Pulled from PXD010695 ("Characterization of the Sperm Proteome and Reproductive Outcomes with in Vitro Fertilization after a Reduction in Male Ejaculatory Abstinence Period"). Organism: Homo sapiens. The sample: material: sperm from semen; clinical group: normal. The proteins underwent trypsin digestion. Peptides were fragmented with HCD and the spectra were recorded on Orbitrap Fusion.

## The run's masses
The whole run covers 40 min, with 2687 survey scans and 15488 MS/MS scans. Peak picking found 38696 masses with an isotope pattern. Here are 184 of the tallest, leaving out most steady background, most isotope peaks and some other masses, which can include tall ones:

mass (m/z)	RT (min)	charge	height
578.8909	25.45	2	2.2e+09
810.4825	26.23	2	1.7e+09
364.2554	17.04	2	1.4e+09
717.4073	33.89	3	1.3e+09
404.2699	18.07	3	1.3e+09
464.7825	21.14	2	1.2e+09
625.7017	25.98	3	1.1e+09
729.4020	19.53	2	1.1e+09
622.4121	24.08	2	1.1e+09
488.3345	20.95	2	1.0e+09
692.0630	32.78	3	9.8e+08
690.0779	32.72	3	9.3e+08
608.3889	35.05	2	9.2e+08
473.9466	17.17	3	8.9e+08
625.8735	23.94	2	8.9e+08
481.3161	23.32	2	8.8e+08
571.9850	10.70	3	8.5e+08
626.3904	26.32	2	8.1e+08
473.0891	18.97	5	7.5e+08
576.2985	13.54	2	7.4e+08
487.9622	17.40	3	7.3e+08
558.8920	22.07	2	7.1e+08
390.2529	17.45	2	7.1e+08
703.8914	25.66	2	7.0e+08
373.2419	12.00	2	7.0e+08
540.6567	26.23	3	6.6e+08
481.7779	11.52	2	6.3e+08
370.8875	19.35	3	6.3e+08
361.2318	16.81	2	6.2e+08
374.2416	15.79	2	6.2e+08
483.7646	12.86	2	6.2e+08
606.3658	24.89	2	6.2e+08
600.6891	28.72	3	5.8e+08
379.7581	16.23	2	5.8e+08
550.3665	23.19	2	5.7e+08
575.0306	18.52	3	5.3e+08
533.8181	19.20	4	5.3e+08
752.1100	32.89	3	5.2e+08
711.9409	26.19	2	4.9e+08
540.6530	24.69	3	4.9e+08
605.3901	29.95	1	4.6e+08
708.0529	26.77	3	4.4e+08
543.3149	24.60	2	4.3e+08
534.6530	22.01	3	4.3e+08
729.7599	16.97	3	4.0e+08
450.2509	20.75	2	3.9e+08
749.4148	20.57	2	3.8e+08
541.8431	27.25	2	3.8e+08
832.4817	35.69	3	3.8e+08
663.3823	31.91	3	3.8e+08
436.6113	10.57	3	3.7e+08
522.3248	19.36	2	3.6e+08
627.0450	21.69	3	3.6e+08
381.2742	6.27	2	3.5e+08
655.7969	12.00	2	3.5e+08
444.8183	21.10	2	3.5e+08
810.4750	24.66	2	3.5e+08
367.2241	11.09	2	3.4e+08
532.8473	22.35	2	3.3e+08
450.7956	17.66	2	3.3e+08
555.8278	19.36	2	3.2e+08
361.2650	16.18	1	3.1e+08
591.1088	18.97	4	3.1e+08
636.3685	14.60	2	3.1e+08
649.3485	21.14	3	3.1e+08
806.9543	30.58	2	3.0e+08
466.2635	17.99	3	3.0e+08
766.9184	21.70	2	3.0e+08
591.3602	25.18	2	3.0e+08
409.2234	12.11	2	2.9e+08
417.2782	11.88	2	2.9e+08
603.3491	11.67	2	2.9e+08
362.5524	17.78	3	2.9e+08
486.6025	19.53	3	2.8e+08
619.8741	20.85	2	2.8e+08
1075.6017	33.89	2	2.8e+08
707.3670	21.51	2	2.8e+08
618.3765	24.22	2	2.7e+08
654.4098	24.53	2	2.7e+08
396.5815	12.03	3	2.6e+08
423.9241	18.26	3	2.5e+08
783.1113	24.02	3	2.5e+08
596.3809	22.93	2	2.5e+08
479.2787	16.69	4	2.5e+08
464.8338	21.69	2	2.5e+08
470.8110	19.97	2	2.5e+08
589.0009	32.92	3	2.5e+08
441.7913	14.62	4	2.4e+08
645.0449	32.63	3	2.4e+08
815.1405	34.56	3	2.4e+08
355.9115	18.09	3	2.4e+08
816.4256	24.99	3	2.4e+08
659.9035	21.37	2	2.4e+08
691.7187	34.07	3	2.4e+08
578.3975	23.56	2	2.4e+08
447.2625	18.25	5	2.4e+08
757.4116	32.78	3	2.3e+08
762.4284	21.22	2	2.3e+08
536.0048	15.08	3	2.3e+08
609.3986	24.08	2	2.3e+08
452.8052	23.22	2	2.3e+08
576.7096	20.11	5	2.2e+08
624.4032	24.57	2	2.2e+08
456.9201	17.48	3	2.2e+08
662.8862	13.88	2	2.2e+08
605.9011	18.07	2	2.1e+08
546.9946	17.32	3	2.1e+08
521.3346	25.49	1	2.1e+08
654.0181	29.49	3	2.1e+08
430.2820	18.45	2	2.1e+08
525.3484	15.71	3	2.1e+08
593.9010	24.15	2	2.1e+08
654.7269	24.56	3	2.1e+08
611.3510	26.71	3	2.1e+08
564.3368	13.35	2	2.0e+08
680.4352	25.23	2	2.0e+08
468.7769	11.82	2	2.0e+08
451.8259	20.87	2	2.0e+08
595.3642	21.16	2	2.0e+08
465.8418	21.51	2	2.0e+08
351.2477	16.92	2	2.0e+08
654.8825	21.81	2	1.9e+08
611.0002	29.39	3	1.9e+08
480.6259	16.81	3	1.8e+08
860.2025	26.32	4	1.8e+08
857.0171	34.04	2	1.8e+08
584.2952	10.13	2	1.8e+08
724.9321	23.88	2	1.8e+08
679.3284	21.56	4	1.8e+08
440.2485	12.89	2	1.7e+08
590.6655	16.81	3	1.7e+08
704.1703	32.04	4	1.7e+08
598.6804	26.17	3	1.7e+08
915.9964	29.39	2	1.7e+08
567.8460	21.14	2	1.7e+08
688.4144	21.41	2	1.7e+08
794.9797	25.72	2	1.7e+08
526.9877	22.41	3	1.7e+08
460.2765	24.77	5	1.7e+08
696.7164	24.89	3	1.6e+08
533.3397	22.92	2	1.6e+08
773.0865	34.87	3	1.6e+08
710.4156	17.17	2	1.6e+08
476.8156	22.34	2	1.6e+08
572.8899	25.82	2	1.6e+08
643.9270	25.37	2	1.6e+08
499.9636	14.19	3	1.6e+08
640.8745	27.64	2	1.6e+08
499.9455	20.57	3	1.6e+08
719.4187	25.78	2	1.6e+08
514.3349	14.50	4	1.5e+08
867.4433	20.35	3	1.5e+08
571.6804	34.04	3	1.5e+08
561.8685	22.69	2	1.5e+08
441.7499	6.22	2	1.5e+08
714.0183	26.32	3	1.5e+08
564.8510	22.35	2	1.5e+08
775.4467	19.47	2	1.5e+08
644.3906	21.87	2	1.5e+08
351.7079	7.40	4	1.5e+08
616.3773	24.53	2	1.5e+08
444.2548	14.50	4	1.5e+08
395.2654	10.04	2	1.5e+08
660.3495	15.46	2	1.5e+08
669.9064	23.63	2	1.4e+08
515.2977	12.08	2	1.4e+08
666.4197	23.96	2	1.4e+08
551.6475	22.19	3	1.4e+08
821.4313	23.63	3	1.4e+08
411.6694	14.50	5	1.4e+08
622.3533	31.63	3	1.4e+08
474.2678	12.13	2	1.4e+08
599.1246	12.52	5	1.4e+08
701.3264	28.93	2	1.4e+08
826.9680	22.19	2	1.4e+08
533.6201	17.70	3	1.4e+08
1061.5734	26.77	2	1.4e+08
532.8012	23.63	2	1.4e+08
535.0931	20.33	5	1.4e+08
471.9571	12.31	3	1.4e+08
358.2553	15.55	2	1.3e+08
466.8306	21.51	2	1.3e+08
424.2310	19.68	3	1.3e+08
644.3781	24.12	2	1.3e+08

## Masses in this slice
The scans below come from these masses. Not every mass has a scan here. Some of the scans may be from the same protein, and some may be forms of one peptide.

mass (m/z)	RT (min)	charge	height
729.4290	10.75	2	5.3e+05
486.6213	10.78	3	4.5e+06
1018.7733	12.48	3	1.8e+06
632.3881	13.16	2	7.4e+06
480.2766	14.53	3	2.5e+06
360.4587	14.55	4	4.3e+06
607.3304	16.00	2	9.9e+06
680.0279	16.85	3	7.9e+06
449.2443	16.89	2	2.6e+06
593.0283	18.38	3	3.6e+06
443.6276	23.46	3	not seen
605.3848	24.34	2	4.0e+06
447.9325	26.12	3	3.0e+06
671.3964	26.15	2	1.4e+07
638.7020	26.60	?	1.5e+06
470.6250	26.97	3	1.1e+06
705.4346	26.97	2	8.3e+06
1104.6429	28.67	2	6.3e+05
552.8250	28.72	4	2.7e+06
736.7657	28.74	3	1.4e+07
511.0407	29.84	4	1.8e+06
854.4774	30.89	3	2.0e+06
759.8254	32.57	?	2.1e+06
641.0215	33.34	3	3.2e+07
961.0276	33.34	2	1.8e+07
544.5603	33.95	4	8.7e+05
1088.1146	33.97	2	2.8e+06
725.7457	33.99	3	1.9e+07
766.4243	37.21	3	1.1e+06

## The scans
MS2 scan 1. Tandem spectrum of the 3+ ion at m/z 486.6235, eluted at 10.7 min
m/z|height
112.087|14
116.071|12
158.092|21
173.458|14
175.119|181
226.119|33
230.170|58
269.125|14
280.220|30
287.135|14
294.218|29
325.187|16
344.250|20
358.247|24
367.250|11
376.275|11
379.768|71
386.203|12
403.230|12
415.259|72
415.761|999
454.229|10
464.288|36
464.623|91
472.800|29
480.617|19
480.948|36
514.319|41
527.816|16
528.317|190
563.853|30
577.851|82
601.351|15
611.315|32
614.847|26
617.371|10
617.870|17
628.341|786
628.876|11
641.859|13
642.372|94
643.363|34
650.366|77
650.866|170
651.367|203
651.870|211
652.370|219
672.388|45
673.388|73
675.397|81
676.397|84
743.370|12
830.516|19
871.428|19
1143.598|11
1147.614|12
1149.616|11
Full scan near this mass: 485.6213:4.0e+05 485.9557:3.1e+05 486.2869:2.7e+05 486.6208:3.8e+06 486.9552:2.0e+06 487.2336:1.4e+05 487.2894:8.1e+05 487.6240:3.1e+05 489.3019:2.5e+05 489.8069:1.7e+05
Assignments: 415.761 is b3++, 628.341 is y5+, 528.317 is b5++, 175.119 is y1+, 642.372 is b7++, 577.851 is b6++, 230.170 is whole tag, 480.948 is parent-NH3+++, 464.288 is b4++, 226.119 is int PQ, 611.315 is y5-NH3+, 294.218 is b1++, 358.247 is b2++, 158.092 is y1-NH3+, 871.428 is y7+, 830.516 is b3+, 480.617 is parent-H2O+++, 325.187 is int PQV, 287.135 is y2-NH3+, 112.087 is immonium R-NH3, 403.230 is y3+, 386.203 is y3-NH3+, 743.370 is y6+, 454.229 is int PQVE
Candidates:
  [TMT6plex]-K[TMT6plex]QDPQVER (99%)
Protein: DnaJ homolog subfamily B member 13 (DNAJB13, P59910)

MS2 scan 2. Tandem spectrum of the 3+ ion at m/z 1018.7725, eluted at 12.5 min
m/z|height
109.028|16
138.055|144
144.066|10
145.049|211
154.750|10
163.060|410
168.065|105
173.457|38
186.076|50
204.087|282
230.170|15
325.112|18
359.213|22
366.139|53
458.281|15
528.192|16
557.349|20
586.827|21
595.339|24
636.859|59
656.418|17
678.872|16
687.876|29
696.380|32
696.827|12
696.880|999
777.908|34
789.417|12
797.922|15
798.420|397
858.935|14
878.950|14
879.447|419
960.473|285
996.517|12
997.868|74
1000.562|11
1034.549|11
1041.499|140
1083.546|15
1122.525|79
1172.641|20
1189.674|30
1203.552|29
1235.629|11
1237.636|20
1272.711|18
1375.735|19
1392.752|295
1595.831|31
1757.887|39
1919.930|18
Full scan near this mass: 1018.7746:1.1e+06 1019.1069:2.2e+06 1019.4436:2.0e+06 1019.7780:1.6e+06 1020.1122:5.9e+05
Assignments: 696.880 is Y1++, 879.447 is Y3++, 798.420 is Y2++, 1392.752 is Y1+, 960.473 is Y4++, 204.087 is HexNAc oxonium, 138.055 is HexNAc fragment oxonium, 1041.499 is Y5++, 168.065 is HexNAc-2H2O oxonium, 366.139 is HexHexNAc oxonium, 186.076 is HexNAc-H2O oxonium, 1757.887 is Y3+, 1595.831 is Y2+, 1189.674 is Y0+, 595.339 is Y0++, 359.213 is b1+, 557.349 is b3+, 1919.930 is Y4+, 656.418 is b4+, 528.192 is Hex2HexNAc oxonium, 230.170 is whole tag, 458.281 is b2+, 144.066 is HexNAc fragment oxonium
Candidates:
  [TMT6plex]-EVVVN[Glycan:HexNAc2Hex9]ASSR (90%)
Protein: Nuclear pore membrane glycoprotein 210-like (NUP210L, Q5VU65)

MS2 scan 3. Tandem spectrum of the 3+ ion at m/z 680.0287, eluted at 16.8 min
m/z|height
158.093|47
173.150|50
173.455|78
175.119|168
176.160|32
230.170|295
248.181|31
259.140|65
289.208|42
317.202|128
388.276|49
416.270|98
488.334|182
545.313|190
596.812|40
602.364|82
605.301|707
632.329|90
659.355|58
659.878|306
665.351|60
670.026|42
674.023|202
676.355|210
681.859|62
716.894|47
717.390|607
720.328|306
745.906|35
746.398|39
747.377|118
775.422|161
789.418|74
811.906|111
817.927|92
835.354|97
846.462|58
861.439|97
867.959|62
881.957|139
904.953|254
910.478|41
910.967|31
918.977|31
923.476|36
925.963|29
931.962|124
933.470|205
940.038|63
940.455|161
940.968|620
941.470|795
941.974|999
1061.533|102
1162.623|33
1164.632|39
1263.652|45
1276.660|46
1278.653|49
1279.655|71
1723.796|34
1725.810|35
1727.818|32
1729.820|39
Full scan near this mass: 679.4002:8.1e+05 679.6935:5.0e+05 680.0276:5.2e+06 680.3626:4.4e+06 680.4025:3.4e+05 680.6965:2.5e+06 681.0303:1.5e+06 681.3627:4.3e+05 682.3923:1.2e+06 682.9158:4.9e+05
Assignments: 605.301 is y6+, 717.390 is b9++, 659.878 is b8++, 720.328 is y7+, 230.170 is whole tag, 676.355 is b4+, 674.023 is parent-H2O+++, 545.313 is b3+, 175.119 is y1+, 775.422 is b5+, 881.957 is b13++, 317.202 is b1+, 747.377 is y12++, 811.906 is y13++, 416.270 is b2+, 835.354 is y8+, 861.439 is y14++, 817.927 is b12++, 632.329 is y10++, 602.364 is b7++, 789.418 is b11++, 259.140 is y2-NH3+, 681.859 is y11++, 846.462 is b6+, 659.355 is int AK[TMT6plex]DD, 388.276 is a2+, 158.093 is y1-NH3+, 1263.652 is y10+, 289.208 is a1+, 596.812 is y9++, 923.476 is b14-H2O++, 745.906 is b10++
Candidates:
  [TMT6plex]-SVEMVAK[TMT6plex]DDGSGQTR (99%)
Protein: Nuclear pore membrane glycoprotein 210-like (NUP210L, Q5VU65)

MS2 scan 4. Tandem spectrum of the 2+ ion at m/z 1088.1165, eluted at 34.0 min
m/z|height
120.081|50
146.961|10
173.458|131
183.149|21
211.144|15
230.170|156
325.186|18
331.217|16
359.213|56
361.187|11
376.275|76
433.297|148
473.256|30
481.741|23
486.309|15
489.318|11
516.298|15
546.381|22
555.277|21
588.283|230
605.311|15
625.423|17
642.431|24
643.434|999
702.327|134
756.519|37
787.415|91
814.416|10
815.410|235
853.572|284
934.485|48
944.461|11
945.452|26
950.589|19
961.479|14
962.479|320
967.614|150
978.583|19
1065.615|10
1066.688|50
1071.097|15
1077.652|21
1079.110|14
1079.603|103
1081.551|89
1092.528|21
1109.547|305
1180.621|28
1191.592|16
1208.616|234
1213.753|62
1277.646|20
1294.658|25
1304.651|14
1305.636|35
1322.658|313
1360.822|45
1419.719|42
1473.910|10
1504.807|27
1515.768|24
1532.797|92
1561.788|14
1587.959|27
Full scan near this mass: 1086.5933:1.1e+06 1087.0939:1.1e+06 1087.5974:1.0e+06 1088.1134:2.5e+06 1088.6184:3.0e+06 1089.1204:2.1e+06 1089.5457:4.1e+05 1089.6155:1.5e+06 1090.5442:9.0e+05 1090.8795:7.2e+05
Assignments: 643.434 is y4+, 962.479 is b6+, 1322.658 is b9+, 1109.547 is b7+, 853.572 is y6+, 815.410 is b5+, 1208.616 is b8+, 588.283 is b3+, 230.170 is whole tag, 967.614 is y7+, 433.297 is y2+, 702.327 is b4+, 1079.603 is parent-NH3++, 1532.797 is b11+, 787.415 is a5+, 1081.551 is a7+, 376.275 is y1+, 1213.753 is y9+, 359.213 is b1+, 120.081 is immonium F, 1066.688 is y8+, 934.485 is a6+, 1360.822 is y10+, 1419.719 is b10+, 756.519 is y5+, 1305.636 is b9-NH3+, 473.256 is b2+, 1180.621 is a8+, 1587.959 is y12+, 1504.807 is a11+, 945.452 is b6-NH3+, 1294.658 is a9+, 1515.768 is b11-NH3+, 546.381 is y3+, 183.149 is int PI-CO, 1092.528 is b7-NH3+, 950.589 is y7-NH3+, 325.186 is int NPI, 625.423 is y4-H2O+, 331.217 is a1+, 1191.592 is b8-NH3+, 211.144 is int PI, 1304.651 is b9-H2O+, 1079.110 is parent-H2O++, 944.461 is b6-H2O+, 361.187 is int FVN, 1473.910 is y11+
Candidates:
  [TMT6plex]-ENDNLFFVNPIPLGK[TMT6plex] (99%)
Protein: DnaJ homolog subfamily B member 13 (DNAJB13, P59910)

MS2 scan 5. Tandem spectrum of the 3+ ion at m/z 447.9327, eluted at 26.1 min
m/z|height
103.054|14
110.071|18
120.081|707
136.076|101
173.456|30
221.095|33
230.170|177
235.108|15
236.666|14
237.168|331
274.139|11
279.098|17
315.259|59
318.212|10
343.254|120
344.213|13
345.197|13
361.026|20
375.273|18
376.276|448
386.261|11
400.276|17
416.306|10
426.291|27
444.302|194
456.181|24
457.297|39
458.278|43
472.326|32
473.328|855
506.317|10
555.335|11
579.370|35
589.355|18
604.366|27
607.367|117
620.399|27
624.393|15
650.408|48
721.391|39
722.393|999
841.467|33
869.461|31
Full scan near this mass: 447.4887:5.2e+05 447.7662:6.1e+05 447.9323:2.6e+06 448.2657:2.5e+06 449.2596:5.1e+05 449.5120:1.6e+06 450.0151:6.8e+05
Assignments: 722.393 is b4+, 473.328 is y2+, 120.081 is immonium F, 376.276 is y1+, 237.168 is y2++, 444.302 is b2+, 230.170 is whole tag, 343.254 is b1+, 607.367 is b3+, 136.076 is immonium Y, 315.259 is a1+, 579.370 is a3+, 841.467 is a5+, 869.461 is b5+, 426.291 is b2-H2O+, 620.399 is y3+, 589.355 is b3-H2O+, 279.098 is int YD, 416.306 is a2+
Candidates:
  [TMT6plex]-ITYDFPK[TMT6plex] (99%)
Protein: Nuclear pore membrane glycoprotein 210-like (NUP210L, Q5VU65)

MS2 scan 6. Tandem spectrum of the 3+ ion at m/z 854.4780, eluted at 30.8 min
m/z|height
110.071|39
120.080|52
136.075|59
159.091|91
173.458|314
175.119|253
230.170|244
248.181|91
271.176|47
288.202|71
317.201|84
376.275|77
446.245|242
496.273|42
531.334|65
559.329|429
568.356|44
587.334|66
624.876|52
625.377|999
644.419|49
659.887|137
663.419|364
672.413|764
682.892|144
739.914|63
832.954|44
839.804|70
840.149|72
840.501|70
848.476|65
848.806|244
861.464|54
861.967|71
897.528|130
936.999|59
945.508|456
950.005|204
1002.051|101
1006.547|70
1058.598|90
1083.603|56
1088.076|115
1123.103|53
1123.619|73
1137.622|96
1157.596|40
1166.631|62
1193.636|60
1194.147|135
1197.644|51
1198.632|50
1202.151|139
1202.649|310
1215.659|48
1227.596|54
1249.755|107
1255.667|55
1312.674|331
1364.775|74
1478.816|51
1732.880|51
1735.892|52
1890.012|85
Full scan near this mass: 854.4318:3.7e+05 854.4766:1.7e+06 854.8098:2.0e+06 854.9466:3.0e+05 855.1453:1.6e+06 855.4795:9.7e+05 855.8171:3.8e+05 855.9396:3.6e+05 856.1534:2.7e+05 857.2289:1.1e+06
Assignments: 625.377 is y8++, 672.413 is b4+, 945.508 is y14++, 559.329 is b3+, 663.419 is y5+, 1312.674 is b10+, 175.119 is y1+, 230.170 is whole tag, 848.806 is parent-NH3+++, 446.245 is b2+, 950.005 is b13++, 682.892 is y9++, 1194.147 is b17++, 897.528 is b7+, 1088.076 is b15++, 1249.755 is y8+, 1002.051 is y15++, 1137.622 is b16++, 159.091 is immonium W, 1058.598 is y16++, 1890.012 is y14+, 317.201 is b1+, 1364.775 is y9+, 288.202 is y2+, 861.967 is y12++ iso1, 1006.547 is b14++, 840.501 is b6+, 587.334 is int N[Deamidated]NK[TMT6plex], 531.334 is a3+, 848.476 is parent-H2O+++, 739.914 is y10++, 136.075 is immonium Y, 936.999 is y14-NH3++, 1083.603 is b8+, 861.464 is y12++, 1123.103 is y17++, 1197.644 is b9+, 1478.816 is y10+, 644.419 is a4+, 271.176 is y2-NH3+, 568.356 is y7++, 832.954 is y11++
Candidates:
  [TMT6plex]-SELLPAGWNN[Deamidated]NK[TMT6plex]DLYVLR (99%)
Protein: Proteasome inhibitor PI31 subunit (PSMF1, Q92530)

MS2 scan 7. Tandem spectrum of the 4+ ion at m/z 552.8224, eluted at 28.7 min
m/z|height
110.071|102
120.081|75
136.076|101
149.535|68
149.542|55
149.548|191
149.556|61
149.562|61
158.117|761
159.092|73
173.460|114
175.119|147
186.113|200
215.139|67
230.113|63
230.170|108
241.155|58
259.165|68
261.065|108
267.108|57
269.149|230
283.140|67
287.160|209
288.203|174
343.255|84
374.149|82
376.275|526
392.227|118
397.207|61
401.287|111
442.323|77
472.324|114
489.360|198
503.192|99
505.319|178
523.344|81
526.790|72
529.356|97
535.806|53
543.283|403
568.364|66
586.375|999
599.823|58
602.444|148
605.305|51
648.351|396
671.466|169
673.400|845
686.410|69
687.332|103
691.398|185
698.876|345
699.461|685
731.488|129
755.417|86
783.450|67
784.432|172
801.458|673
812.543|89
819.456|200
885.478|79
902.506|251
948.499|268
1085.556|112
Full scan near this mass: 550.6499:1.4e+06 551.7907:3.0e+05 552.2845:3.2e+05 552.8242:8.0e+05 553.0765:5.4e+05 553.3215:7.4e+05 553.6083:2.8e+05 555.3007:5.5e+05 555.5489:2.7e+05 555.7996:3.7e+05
Assignments: 586.375 is b4+, 699.461 is b5+, 376.275 is y1+, 543.283 is y6++, 648.351 is y8++, 698.876 is y9++, 948.499 is y5+, 819.456 is y4+, 691.398 is y3+, 505.319 is y2+, 671.466 is a5+, 1085.556 is y6+, 230.170 is whole tag, 110.071 is immonium H, 529.356 is b3+, 812.543 is b6+, 755.417 is y10++, 343.255 is b1+, 442.323 is b2+, 159.092 is immonium W, 686.410 is b11-H2O++, 215.139 is int IT, 568.364 is b4-H2O+, 599.823 is y7++, 267.108 is int HE, 605.305 is int PIHEQ
Candidates:
  [TMT6plex]-IVSGIITPIHEQWEK[TMT6plex] (90%)
Protein: Proteasome inhibitor PI31 subunit (PSMF1, Q92530)

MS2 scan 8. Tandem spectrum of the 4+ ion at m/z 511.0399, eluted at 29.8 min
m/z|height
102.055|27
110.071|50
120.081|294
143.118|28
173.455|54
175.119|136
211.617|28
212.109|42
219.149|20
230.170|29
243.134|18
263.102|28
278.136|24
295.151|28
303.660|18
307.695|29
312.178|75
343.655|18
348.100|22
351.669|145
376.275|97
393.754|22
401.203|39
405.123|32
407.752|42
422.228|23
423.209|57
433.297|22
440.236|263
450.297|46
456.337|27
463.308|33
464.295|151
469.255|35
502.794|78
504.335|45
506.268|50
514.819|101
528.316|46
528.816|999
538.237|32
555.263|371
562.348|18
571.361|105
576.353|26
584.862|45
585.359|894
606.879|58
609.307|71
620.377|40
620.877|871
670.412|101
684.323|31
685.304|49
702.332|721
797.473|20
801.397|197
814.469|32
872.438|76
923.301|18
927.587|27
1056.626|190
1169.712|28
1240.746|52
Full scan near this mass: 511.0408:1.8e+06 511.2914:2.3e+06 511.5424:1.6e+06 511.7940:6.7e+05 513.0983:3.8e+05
Assignments: 528.816 is b7++, 585.359 is b8++, 620.877 is b9++, 702.332 is y5+, 555.263 is y4+, 120.081 is immonium F, 440.236 is y3+, 801.397 is y6+, 1056.626 is b7+, 464.295 is b6++, 351.669 is y5++, 175.119 is y1+, 670.412 is b10++, 872.438 is y7+, 312.178 is y2+, 423.209 is y3-NH3+, 1240.746 is b9+, 110.071 is immonium H, 685.304 is y5-NH3+, 407.752 is b5++, 212.109 is y3-NH3++, 401.203 is y6++, 538.237 is y4-NH3+, 684.323 is y5-H2O+, 230.170 is whole tag, 307.695 is b3++, 295.151 is y2-NH3+, 263.102 is int FD, 1169.712 is b8+, 102.055 is immonium E, 927.587 is b6+, 576.353 is b8-H2O++, 278.136 is y4++, 422.228 is y3-H2O+, 797.473 is b5-NH3+, 243.134 is int LE
Candidates:
  [TMT6plex]-LRDTVLELAVFDQHR (99%)
Protein: Nuclear pore membrane glycoprotein 210-like (NUP210L, Q5VU65)

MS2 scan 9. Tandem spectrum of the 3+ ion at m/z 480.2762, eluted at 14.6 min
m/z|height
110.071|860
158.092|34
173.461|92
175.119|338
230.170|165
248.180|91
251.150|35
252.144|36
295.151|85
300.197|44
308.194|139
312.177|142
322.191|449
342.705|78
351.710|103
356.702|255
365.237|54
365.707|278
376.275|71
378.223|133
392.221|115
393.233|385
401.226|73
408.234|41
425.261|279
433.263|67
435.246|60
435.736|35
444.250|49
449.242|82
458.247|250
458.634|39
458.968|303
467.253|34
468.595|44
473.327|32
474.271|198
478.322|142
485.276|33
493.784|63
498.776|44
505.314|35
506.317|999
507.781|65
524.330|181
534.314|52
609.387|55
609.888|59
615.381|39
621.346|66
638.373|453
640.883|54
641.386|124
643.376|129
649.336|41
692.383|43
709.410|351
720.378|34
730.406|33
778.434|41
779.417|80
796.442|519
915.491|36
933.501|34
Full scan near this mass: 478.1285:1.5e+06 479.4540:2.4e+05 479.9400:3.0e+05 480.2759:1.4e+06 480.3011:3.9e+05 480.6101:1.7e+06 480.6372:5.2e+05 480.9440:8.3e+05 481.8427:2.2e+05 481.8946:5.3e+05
Assignments: 506.317 is b2+, 110.071 is immonium H, 796.442 is y7+, 638.373 is y5+, 322.191 is b3++, 393.233 is b1+, 709.410 is y6+, 175.119 is y1+, 425.261 is y3+, 365.707 is b4++, 356.702 is b4-H2O++, 458.247 is b6++, 474.271 is parent-H2O+++, 524.330 is y4+, 230.170 is whole tag, 312.177 is y2+, 478.322 is a2+, 643.376 is b3+, 392.221 is b5-H2O++, 295.151 is y2-NH3+, 449.242 is b6-H2O++, 779.417 is y7-NH3+, 401.226 is b5++, 621.346 is y5-NH3+, 507.781 is b7++, 365.237 is a1+, 498.776 is b7-H2O++, 692.383 is y6-NH3+, 408.234 is y3-NH3+, 778.434 is y7-H2O+, 615.381 is a3+, 915.491 is b6+, 251.150 is int IH, 933.501 is y8+, 158.092 is y1-NH3+, 467.253 is y8++, 730.406 is b4+
Candidates:
  [TMT6plex]-YIHSANVLHR (99%)
Protein: Mitogen-activated protein kinase 1 (MAPK1, P28482) (or a close relative)

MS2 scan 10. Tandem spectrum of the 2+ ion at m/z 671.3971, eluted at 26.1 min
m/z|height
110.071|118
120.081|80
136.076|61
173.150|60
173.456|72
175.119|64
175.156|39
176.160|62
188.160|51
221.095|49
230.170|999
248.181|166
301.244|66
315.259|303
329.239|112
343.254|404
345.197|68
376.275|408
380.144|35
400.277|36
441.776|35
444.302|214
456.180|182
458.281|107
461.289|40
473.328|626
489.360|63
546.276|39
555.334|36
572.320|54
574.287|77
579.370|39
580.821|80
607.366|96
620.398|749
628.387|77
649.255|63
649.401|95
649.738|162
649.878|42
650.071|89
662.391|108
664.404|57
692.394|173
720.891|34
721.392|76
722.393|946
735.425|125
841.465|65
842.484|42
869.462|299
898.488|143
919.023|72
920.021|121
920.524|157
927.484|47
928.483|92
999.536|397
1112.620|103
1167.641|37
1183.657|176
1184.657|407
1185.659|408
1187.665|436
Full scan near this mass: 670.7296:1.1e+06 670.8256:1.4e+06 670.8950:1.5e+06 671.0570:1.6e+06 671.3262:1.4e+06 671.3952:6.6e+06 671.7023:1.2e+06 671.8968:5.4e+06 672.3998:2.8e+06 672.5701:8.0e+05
Same neutral mass as scan 5, at another charge and at about the same time. Shared peaks include that scan's b1+, b2+, b3+, b4+, b5+, y1+, y2+ and y3+.
Assignments: 230.170 is whole tag, 722.393 is b4+, 620.398 is y3+, 473.328 is y2+, 376.275 is y1+, 343.254 is b1+, 999.536 is y6+, 315.259 is a1+, 869.462 is b5+, 444.302 is b2+, 898.488 is y5+, 735.425 is y4+, 662.391 is parent-H2O++, 607.366 is b3+, 120.081 is immonium F, 841.465 is a5+, 136.076 is immonium Y, 579.370 is a3+, 380.144 is int TYD
Candidates:
  [TMT6plex]-ITYDFPK[TMT6plex] (99%)
Protein: Nuclear pore membrane glycoprotein 210-like (NUP210L, Q5VU65)

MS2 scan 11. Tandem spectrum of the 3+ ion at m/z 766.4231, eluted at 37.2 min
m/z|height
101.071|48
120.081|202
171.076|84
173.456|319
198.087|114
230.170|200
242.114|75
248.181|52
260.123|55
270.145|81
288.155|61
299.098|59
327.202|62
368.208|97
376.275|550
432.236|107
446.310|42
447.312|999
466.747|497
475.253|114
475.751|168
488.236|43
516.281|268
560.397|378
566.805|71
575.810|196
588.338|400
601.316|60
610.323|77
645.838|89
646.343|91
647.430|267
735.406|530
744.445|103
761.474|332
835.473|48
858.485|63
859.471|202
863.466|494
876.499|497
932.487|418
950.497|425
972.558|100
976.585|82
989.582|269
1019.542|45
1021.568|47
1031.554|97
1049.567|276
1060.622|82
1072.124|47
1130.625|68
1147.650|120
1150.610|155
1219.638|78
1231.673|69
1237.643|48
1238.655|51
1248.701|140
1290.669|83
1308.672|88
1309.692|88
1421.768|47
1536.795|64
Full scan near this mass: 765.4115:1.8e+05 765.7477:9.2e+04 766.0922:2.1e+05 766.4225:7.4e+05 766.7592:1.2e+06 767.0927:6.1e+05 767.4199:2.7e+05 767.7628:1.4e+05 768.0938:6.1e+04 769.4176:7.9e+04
Assignments: 447.312 is y2+, 376.275 is y1+, 735.406 is b4+, 876.499 is y6+, 863.466 is b5+, 950.497 is b6+, 932.487 is b6-H2O+, 588.338 is b3+, 560.397 is y3+, 761.474 is y5+, 1049.567 is b7+, 989.582 is y7+, 647.430 is y4+, 120.081 is immonium F, 859.471 is y6-NH3+, 230.170 is whole tag, 1150.610 is b8+, 1248.701 is y10+, 1147.650 is y9+, 475.253 is b2+, 744.445 is y5-NH3+, 972.558 is y7-NH3+, 1031.554 is b7-H2O+, 1308.672 is b10+, 1290.669 is b10-H2O+, 1060.622 is y8+, 270.145 is int SVT-H2O, 1219.638 is b9-H2O+, 242.114 is int TSA-H2O, 1231.673 is y10-NH3+, 1130.625 is y9-NH3+, 1536.795 is b12+, 858.485 is y6-H2O+, 288.155 is int SVT, 260.123 is int TSA, 1238.655 is b9+ iso1, 1237.643 is b9+, 101.071 is immonium Q, 835.473 is a5+, 1421.768 is b11+, 1021.568 is a7+
Candidates:
  [TMT6plex]-MNLFQSVTSALDNSLAK[TMT6plex] (99%)
Protein: 2-oxoisovalerate dehydrogenase subunit beta, mitochondrial (BCKDHB, P21953)

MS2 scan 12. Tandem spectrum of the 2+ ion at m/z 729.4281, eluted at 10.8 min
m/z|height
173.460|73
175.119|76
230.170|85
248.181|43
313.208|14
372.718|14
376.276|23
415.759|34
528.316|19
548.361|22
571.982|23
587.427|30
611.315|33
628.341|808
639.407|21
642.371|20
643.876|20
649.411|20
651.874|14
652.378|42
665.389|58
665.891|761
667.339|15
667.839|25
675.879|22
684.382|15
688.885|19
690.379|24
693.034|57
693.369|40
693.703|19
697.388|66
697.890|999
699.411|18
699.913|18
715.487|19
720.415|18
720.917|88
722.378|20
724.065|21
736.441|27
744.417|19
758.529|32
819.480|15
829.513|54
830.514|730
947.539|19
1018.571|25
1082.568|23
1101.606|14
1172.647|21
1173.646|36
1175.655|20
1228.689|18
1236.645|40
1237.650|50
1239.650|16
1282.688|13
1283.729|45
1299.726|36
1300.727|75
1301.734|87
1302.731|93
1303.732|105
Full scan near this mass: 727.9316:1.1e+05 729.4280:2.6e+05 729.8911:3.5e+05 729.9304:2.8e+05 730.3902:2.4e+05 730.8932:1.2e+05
The same neutral mass as scan 1, at another charge and at about the same time. The peaks in common include scan 1's b3+, b5++, b7++, y1+ and y5+.
Assignments: 628.341 is y5+, 830.514 is b3+, 720.917 is parent-NH3++, 230.170 is whole tag, 175.119 is y1+, 1283.729 is b7+, 611.315 is y5-NH3+, 587.427 is b1+, 642.371 is b7++, 715.487 is b2+, 528.316 is b5++
Candidates:
  [TMT6plex]-K[TMT6plex]QDPQVER (85%)
  other (15%)
Protein: DnaJ homolog subfamily B member 13 (DNAJB13, P59910)

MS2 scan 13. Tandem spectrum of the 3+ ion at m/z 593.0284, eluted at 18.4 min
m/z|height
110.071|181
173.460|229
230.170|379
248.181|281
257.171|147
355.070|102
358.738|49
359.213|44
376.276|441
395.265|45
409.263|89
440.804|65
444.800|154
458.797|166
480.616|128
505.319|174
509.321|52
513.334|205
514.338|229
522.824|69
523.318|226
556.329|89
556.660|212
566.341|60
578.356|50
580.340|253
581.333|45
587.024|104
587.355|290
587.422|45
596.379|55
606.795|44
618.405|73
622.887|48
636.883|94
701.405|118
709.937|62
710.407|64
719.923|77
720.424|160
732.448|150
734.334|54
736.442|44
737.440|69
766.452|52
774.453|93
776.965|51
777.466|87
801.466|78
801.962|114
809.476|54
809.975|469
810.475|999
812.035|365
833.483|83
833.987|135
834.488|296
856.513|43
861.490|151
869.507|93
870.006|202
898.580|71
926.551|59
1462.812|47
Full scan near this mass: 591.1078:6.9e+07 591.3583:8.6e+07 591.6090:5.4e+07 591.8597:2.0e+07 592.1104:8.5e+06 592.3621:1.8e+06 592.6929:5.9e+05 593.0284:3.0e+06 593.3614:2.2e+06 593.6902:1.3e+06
Assignments: 376.276 is y1+, 230.170 is whole tag, 587.355 is parent-NH3+++, 580.340 is b6++, 523.318 is b5++, 505.319 is y2+, 458.797 is b4++, 861.490 is y5+, 732.448 is y4+, 701.405 is b8++, 587.024 is parent-H2O+++, 636.883 is b7++, 409.263 is b3++, 618.405 is y3+, 898.580 is b4-H2O+, 709.937 is y8++, 358.738 is b2++, 359.213 is b1+
Candidates:
  [TMT6plex]-EK[TMT6plex]TVENLEK[TMT6plex] (99%)
Protein: Cytosolic purine 5'-nucleotidase (NT5C2, P49902)

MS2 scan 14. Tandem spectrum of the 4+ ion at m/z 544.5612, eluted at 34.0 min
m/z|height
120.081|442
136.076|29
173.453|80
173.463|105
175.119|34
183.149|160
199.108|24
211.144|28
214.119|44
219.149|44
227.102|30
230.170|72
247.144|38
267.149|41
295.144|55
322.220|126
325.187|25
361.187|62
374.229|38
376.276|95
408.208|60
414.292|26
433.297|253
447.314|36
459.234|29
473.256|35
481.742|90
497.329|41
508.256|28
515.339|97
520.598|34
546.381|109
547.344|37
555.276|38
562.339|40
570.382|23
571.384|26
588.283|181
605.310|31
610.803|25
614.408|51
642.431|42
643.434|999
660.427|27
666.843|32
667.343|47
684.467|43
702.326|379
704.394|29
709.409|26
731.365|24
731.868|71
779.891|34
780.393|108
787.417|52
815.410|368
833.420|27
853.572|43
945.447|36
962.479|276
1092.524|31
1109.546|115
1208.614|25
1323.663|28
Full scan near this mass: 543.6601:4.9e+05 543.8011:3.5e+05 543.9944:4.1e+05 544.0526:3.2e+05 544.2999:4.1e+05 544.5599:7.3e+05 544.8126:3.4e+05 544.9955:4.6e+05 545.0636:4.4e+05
Same neutral mass as scan 4, at another charge and at about the same time. Recurring here: that scan's b6+, b7+, b8+, y1+, y2+, y3+, y4+ and y6+.
Assignments: 643.434 is y4+, 120.081 is immonium F, 702.326 is b4+, 815.410 is b5+, 962.479 is b6+, 433.297 is y2+, 588.283 is b3+, 183.149 is int PI-CO, 322.220 is y4++, 1109.546 is b7+, 546.381 is y3+, 376.276 is y1+, 230.170 is whole tag, 361.187 is int FVN, 295.144 is int FF, 787.417 is a5+, 214.119 is int VN, 219.149 is int FV-CO, 853.572 is y6+, 267.149 is int FF-CO, 247.144 is int FV, 945.447 is b6-NH3+, 473.256 is b2+, 1092.524 is b7-NH3+, 508.256 is int FFVN, 211.144 is int PI, 325.187 is int NPI, 1208.614 is b8+
Candidates:
  [TMT6plex]-ENDNLFFVNPIPLGK[TMT6plex] (99%)
Protein: DnaJ homolog subfamily B member 13 (DNAJB13, P59910)

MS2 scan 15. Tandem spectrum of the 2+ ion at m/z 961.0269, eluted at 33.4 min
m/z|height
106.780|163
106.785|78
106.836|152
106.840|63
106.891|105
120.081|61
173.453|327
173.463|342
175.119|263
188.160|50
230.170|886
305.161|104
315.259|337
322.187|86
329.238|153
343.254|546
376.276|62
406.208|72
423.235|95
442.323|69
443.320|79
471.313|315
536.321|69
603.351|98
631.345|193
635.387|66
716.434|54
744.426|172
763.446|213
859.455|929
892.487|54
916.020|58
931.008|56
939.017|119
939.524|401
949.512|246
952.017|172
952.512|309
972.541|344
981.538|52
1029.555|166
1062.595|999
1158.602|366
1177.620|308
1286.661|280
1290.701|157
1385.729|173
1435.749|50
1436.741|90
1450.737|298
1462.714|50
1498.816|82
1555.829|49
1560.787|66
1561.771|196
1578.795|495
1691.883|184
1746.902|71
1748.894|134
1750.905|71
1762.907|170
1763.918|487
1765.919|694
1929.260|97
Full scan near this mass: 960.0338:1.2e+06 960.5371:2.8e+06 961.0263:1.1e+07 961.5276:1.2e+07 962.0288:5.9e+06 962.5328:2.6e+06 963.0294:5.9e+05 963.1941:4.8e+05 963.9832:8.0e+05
Assignments: 1062.595 is y9+, 859.455 is b5+, 230.170 is whole tag, 343.254 is b1+, 1578.795 is y13+, 1158.602 is b8+, 972.541 is b6+, 315.259 is a1+, 471.313 is b2+, 952.512 is parent-NH3++, 1177.620 is y10+, 1450.737 is y12+, 1286.661 is b9+, 175.119 is y1+, 949.512 is y8+, 763.446 is y6+, 1561.771 is y13-NH3+, 631.345 is b3+, 1385.729 is b10+, 744.426 is b4+, 952.017 is parent-H2O++, 1029.555 is b7+, 1290.701 is y11+, 305.161 is y2-NH3+, 603.351 is a3+, 423.235 is y3+, 322.187 is y2+, 1498.816 is b11+, 443.320 is a2+, 406.208 is y3-NH3+, 536.321 is y4+, 1560.787 is y13-H2O+, 635.387 is y5+, 120.081 is immonium F, 892.487 is y7+, 716.434 is a4+
Candidates:
  [TMT6plex]-IQC[Carbamidomethyl]LDLGEQVLTFR (99%)
Protein: Nuclear pore membrane glycoprotein 210-like (NUP210L, Q5VU65)

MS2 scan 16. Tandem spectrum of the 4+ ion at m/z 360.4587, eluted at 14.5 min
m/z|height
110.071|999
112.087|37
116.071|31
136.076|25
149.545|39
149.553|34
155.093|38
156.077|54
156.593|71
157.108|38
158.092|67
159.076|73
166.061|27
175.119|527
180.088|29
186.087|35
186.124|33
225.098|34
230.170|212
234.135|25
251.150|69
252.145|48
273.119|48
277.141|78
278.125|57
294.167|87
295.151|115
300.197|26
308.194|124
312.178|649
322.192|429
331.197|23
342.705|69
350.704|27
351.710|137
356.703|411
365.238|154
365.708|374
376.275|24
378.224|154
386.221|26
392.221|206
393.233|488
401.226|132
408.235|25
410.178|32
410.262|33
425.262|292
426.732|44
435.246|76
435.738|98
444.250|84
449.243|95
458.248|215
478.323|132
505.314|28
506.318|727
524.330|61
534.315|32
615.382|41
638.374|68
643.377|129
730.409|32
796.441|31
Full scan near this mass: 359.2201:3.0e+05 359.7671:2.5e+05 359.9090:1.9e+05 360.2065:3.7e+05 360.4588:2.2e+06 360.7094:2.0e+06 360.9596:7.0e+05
Same neutral mass as scan 9, at another charge and at about the same time. The peaks in common include that scan's b5++, b6++, y1+, y2+, y3+, y4+, y5+ and y7+.
Assignments: 110.071 is immonium H, 506.318 is b2+, 312.178 is y2+, 175.119 is y1+, 393.233 is b1+, 322.192 is b3++, 356.703 is b4-H2O++, 365.708 is b4++, 425.262 is y3+, 458.248 is b6++, 230.170 is whole tag, 392.221 is b5-H2O++, 365.238 is a1+, 401.226 is b5++, 478.323 is a2+, 643.377 is b3+, 295.151 is y2-NH3+, 449.243 is b6-H2O++, 294.167 is y2-H2O+, 159.076 is int SA, 156.593 is y2++, 251.150 is int IH, 638.374 is y5+, 158.092 is y1-NH3+, 524.330 is y4+, 273.119 is int SAN, 615.382 is a3+, 157.108 is y1-H2O+, 112.087 is immonium R-NH3, 186.087 is int AN, 225.098 is int HS, 730.409 is b4+, 410.178 is int HSAN, 796.441 is y7+, 136.076 is immonium Y, 408.235 is y3-NH3+
Candidates:
  [TMT6plex]-YIHSANVLHR (99%)
Protein: Mitogen-activated protein kinase 1 (MAPK1, P28482) (or a close relative)

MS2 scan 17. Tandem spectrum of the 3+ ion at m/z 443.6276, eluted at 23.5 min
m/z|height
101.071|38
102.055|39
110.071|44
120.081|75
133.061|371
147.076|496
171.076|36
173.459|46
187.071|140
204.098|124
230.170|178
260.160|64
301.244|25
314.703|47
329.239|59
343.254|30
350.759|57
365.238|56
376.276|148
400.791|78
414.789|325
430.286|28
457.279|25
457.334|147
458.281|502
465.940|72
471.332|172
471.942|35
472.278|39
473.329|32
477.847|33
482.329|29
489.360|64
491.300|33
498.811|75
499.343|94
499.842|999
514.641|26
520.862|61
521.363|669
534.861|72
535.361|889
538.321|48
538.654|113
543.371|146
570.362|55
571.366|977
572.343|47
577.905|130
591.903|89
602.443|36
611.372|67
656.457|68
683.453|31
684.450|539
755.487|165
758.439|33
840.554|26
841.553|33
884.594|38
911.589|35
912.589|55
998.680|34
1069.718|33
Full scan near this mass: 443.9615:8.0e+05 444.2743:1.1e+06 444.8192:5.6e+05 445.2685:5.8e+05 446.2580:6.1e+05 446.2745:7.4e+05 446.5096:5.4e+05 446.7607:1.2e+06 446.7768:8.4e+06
Assignments: 499.842 is b5++, 535.361 is b6++, 147.076 is y1+, 414.789 is b3++, 230.170 is whole tag, 471.332 is b4++, 591.903 is b7++, 260.160 is y2+, 350.759 is b2++, 101.071 is immonium Q, 998.680 is b5+, 1069.718 is b6+, 343.254 is b1+
Candidates:
  [TMT6plex]-LK[TMT6plex]QIGALQ (99%)
Protein: Glutaredoxin-1 (GLRX, P35754)

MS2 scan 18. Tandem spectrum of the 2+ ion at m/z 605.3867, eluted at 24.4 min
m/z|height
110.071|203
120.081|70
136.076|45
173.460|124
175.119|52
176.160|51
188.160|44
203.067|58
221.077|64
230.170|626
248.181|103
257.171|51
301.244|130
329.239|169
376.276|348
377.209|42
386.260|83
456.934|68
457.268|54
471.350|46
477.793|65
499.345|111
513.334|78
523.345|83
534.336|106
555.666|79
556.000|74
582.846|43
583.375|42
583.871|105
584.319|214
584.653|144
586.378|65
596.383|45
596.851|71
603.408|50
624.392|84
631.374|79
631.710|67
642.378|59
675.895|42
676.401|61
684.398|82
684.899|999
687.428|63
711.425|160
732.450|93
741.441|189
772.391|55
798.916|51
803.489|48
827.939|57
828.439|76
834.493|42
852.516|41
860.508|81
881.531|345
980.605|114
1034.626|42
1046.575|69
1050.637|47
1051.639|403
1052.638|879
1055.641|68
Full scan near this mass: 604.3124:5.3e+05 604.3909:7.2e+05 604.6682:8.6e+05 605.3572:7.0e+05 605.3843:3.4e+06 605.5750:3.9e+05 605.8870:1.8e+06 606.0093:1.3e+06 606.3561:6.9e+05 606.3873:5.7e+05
Assignments: 230.170 is whole tag, 376.276 is y1+, 881.531 is y6+, 329.239 is b1+, 711.425 is y4+, 301.244 is a1+, 499.345 is b3+, 624.392 is y3+, 523.345 is y2+, 386.260 is b2+, 120.081 is immonium F, 586.378 is b4+, 687.428 is b5+, 471.350 is a3+, 596.383 is parent-H2O++, 834.493 is b6+
Candidates:
  [TMT6plex]-VGLSTFK[TMT6plex] (99%)
Protein: WD repeat-containing protein 44 (WDR44, Q5JSH3)

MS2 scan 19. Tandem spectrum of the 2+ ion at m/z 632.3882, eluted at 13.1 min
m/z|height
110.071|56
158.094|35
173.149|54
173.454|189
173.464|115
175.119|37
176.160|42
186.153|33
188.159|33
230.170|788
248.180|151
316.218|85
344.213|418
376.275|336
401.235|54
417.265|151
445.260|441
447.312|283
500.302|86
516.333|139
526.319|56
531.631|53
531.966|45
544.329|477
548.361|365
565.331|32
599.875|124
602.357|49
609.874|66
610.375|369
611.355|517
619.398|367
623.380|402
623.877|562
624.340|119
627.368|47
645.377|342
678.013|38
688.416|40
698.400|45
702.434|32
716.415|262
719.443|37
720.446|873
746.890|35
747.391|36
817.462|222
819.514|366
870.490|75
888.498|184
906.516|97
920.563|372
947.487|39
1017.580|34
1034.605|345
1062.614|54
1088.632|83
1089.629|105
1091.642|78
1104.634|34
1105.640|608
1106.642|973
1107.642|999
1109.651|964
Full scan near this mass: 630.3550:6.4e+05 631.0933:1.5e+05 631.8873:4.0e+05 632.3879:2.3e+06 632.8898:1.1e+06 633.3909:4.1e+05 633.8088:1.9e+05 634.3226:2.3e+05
Assignments: 720.446 is y5+, 230.170 is whole tag, 623.877 is parent-NH3++, 544.329 is b3+, 445.260 is b2+, 344.213 is b1+, 623.380 is parent-H2O++, 920.563 is y7+, 619.398 is y4+, 819.514 is y6+, 548.361 is y3+, 645.377 is b4+, 376.275 is y1+, 447.312 is y2+, 716.415 is b5+, 817.462 is b6+, 888.498 is b7+, 417.265 is a2+, 516.333 is a3+, 316.218 is a1+, 870.490 is b7-H2O+, 526.319 is b3-H2O+, 627.368 is b4-H2O+, 698.400 is b5-H2O+, 688.416 is a5+, 702.434 is y5-H2O+
Candidates:
  [TMT6plex]-NTVTATAK[TMT6plex] (99%)
Protein: Fascin-3 (FSCN3, Q9NQT6)

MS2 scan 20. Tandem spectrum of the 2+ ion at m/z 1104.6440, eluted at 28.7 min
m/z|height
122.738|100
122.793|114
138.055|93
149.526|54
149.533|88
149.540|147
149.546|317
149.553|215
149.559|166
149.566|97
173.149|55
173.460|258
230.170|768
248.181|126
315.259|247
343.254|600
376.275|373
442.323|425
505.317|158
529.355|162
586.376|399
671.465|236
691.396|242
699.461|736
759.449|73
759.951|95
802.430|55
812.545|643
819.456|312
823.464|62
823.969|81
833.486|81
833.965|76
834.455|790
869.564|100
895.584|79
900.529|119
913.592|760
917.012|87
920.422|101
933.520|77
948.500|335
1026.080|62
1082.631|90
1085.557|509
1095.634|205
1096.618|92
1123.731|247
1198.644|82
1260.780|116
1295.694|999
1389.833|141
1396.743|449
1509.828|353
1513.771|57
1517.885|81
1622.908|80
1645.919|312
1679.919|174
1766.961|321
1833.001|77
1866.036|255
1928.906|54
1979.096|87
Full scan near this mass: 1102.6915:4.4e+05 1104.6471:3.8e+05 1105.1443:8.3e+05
Same neutral mass as scan 7, in a different charge state and at about the same time. Recurring here: that scan's b5+, b6+, y1+, y2+, y3+, y4+, y5+ and y6+.
Assignments: 1295.694 is y8+, 230.170 is whole tag, 913.592 is b7+, 699.461 is b5+, 812.545 is b6+, 343.254 is b1+, 1085.557 is y6+, 1396.743 is y9+, 442.323 is b2+, 586.376 is b4+, 376.275 is y1+, 1509.828 is y10+, 948.500 is y5+, 1766.961 is y13+, 819.456 is y4+, 1866.036 is y14+, 1123.731 is b9+, 315.259 is a1+, 691.396 is y3+, 671.465 is a5+, 1095.634 is parent-H2O++, 1679.919 is y12+, 529.355 is b3+, 505.317 is y2+, 1389.833 is b11+, 1260.780 is b10+, 759.951 is b12++ iso1, 917.012 is b14++, 1198.644 is y7+, 1517.885 is b12+, 1622.908 is y11+, 895.584 is b7-H2O+, 1833.001 is b14+, 933.520 is y14++, 759.449 is b12++, 802.430 is y4-NH3+
Candidates:
  [TMT6plex]-IVSGIITPIHEQWEK[TMT6plex] (99%)
Protein: Proteasome inhibitor PI31 subunit (PSMF1, Q92530)

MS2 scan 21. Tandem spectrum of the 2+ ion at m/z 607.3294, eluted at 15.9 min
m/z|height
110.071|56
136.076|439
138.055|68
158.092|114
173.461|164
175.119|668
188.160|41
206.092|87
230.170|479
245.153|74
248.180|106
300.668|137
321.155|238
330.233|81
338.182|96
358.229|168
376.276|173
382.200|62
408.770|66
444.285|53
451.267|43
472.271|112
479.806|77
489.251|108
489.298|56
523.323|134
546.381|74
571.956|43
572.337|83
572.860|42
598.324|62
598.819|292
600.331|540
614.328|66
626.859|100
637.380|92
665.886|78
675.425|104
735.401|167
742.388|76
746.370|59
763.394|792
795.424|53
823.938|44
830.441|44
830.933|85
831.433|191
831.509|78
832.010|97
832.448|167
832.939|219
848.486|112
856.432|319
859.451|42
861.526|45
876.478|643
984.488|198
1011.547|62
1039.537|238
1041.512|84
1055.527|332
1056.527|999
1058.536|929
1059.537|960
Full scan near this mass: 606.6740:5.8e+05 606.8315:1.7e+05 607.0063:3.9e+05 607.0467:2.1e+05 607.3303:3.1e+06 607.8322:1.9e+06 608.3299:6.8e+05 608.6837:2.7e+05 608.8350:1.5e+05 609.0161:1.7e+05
Assignments: 763.394 is b4+, 175.119 is y1+, 876.478 is b5+, 600.331 is b3+, 230.170 is whole tag, 136.076 is immonium Y, 856.432 is y6+, 598.819 is parent-NH3++, 321.155 is y2-NH3+, 1039.537 is b6+, 358.229 is b1+, 735.401 is a4+, 158.092 is y1-NH3+, 472.271 is b2+, 848.486 is a5+, 338.182 is y2+, 572.337 is a3+, 330.233 is a1+, 742.388 is y5+, 614.328 is y4+, 598.324 is parent-H2O++, 1011.547 is a6+, 746.370 is b4-NH3+, 451.267 is y3+, 859.451 is b5-NH3+
Candidates:
  [TMT6plex]-QNQYIYR (99%)
Protein: Nuclear pore membrane glycoprotein 210-like (NUP210L, Q5VU65)

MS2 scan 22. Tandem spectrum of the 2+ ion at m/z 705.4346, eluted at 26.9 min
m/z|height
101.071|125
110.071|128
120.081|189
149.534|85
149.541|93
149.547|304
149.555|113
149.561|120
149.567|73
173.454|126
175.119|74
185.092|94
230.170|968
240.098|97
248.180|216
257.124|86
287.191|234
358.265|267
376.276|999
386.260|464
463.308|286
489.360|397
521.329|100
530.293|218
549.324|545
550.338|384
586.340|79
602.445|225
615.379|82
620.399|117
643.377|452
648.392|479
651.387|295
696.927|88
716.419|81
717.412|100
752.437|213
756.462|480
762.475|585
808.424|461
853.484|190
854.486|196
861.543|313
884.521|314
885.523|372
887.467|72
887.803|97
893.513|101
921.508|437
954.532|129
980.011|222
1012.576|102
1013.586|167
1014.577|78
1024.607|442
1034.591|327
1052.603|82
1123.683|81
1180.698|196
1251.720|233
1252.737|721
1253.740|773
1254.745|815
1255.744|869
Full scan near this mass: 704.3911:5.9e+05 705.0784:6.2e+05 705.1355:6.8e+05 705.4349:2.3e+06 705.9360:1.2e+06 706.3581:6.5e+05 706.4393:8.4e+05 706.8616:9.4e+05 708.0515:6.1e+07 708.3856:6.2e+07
Assignments: 376.276 is y1+, 230.170 is whole tag, 762.475 is y4+, 549.324 is b3+, 648.392 is b4+, 386.260 is b2+, 808.424 is b5+, 1024.607 is y6+, 921.508 is b6+, 489.360 is y2+, 1034.591 is b7+, 861.543 is y5+, 358.265 is a2+, 287.191 is b1+, 602.445 is y3+, 620.399 is a4+, 893.513 is a6+, 521.329 is a3+, 696.927 is parent-NH3++, 1123.683 is y7+
Candidates:
  [TMT6plex]-GVYVC[Carbamidomethyl]IIK[TMT6plex] (99%)
Protein: Nuclear pore membrane glycoprotein 210-like (NUP210L, Q5VU65)

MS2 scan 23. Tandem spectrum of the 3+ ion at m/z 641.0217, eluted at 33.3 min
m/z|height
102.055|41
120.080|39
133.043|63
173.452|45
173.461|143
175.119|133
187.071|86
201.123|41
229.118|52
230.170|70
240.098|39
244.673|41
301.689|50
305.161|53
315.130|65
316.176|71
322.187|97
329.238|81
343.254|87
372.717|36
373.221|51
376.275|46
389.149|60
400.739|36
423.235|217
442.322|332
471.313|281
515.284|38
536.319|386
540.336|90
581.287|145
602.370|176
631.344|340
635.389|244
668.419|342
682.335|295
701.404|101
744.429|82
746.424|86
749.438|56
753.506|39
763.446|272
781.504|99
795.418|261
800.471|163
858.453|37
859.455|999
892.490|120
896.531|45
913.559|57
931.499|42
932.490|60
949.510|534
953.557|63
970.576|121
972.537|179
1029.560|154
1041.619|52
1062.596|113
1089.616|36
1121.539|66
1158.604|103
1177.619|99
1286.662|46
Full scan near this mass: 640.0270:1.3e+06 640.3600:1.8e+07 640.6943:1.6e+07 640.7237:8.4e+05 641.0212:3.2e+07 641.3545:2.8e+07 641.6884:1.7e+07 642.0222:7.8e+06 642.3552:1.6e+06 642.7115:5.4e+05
Same neutral mass as scan 15, in a different charge state and at about the same time. The peaks in common include that scan's y3+, y4+, y5+, y6+, y7+, y8+, y9+ and y10+.
Assignments: 859.455 is b5+, 949.510 is y8+, 536.319 is y4+, 631.344 is b3+, 471.313 is b2+, 763.446 is y6+, 635.389 is y5+, 423.235 is y3+, 972.537 is b6+, 1029.560 is b7+, 175.119 is y1+, 892.490 is y7+, 1062.596 is y9+, 1158.604 is b8+, 1177.619 is y10+, 322.187 is y2+, 343.254 is b1+, 187.071 is int GE, 746.424 is y6-NH3+, 744.429 is b4+, 230.170 is whole tag, 315.130 is int GEQ, 133.043 is immonium C(cam), 932.490 is y8-NH3+, 389.149 is int C[Carbamidomethyl]LD, 305.161 is y2-NH3+, 229.118 is int LD, 373.221 is y6-H2O++, 1286.662 is b9+, 931.499 is y8-H2O+, 201.123 is int LD-CO, 102.055 is immonium E, 120.080 is immonium F
Candidates:
  [TMT6plex]-IQC[Carbamidomethyl]LDLGEQVLTFR (99%)
Protein: Nuclear pore membrane glycoprotein 210-like (NUP210L, Q5VU65)

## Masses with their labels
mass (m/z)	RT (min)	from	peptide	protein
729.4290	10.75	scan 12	[TMT6plex]-K[TMT6plex]QDPQVER	DNAJB13
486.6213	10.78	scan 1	[TMT6plex]-K[TMT6plex]QDPQVER	DNAJB13
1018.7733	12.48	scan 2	[TMT6plex]-EVVVN[Glycan:HexNAc2Hex9]ASSR	NUP210L
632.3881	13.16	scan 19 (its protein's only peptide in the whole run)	[TMT6plex]-NTVTATAK[TMT6plex]	FSCN3 (rests on one peptide)
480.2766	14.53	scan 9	[TMT6plex]-YIHSANVLHR	MAPK1 (or a close relative)
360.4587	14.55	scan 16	[TMT6plex]-YIHSANVLHR	MAPK1 (or a close relative)
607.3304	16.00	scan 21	[TMT6plex]-QNQYIYR	NUP210L
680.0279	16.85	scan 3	[TMT6plex]-SVEMVAK[TMT6plex]DDGSGQTR	NUP210L
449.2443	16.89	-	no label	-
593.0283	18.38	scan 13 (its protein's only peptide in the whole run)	[TMT6plex]-EK[TMT6plex]TVENLEK[TMT6plex]	NT5C2 (rests on one peptide)
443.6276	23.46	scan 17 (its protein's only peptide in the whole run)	[TMT6plex]-LK[TMT6plex]QIGALQ	GLRX (rests on one peptide)
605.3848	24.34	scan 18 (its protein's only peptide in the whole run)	[TMT6plex]-VGLSTFK[TMT6plex]	WDR44 (rests on one peptide)
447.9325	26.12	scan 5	[TMT6plex]-ITYDFPK[TMT6plex]	NUP210L
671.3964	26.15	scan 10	[TMT6plex]-ITYDFPK[TMT6plex]	NUP210L
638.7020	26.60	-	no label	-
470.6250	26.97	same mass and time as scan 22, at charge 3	[TMT6plex]-GVYVC[Carbamidomethyl]IIK[TMT6plex]	NUP210L
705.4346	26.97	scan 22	[TMT6plex]-GVYVC[Carbamidomethyl]IIK[TMT6plex]	NUP210L
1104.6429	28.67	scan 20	[TMT6plex]-IVSGIITPIHEQWEK[TMT6plex]	PSMF1
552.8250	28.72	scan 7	[TMT6plex]-IVSGIITPIHEQWEK[TMT6plex]	PSMF1
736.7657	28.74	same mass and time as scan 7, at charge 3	[TMT6plex]-IVSGIITPIHEQWEK[TMT6plex]	PSMF1
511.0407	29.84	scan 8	[TMT6plex]-LRDTVLELAVFDQHR	NUP210L
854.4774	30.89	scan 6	[TMT6plex]-SELLPAGWNN[Deamidated]NK[TMT6plex]DLYVLR	PSMF1
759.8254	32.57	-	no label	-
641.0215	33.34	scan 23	[TMT6plex]-IQC[Carbamidomethyl]LDLGEQVLTFR	NUP210L
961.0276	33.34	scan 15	[TMT6plex]-IQC[Carbamidomethyl]LDLGEQVLTFR	NUP210L
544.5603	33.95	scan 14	[TMT6plex]-ENDNLFFVNPIPLGK[TMT6plex]	DNAJB13
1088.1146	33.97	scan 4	[TMT6plex]-ENDNLFFVNPIPLGK[TMT6plex]	DNAJB13
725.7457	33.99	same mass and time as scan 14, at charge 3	[TMT6plex]-ENDNLFFVNPIPLGK[TMT6plex]	DNAJB13
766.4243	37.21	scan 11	[TMT6plex]-MNLFQSVTSALDNSLAK[TMT6plex]	BCKDHB

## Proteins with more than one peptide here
- Scans 1, 4, 12 and 14: 2 peptides of DnaJ homolog subfamily B member 13 (DNAJB13, P59910). These scans cover residues 135-142 and 226-240 of its 316 residues.
- Scans 2, 3, 5, 8, 10, 15, 21, 22 and 23: 7 peptides of Nuclear pore membrane glycoprotein 210-like (NUP210L, Q5VU65). These scans cover residues 399-405, 714-734, 793-807, 835-849, 1551-1559 and 1644-1651 of its 1888 residues.
- Scans 6, 7 and 20: 2 peptides of Proteasome inhibitor PI31 subunit (PSMF1, Q92530). These scans cover residues 51-68 and 134-148 of its 271 residues.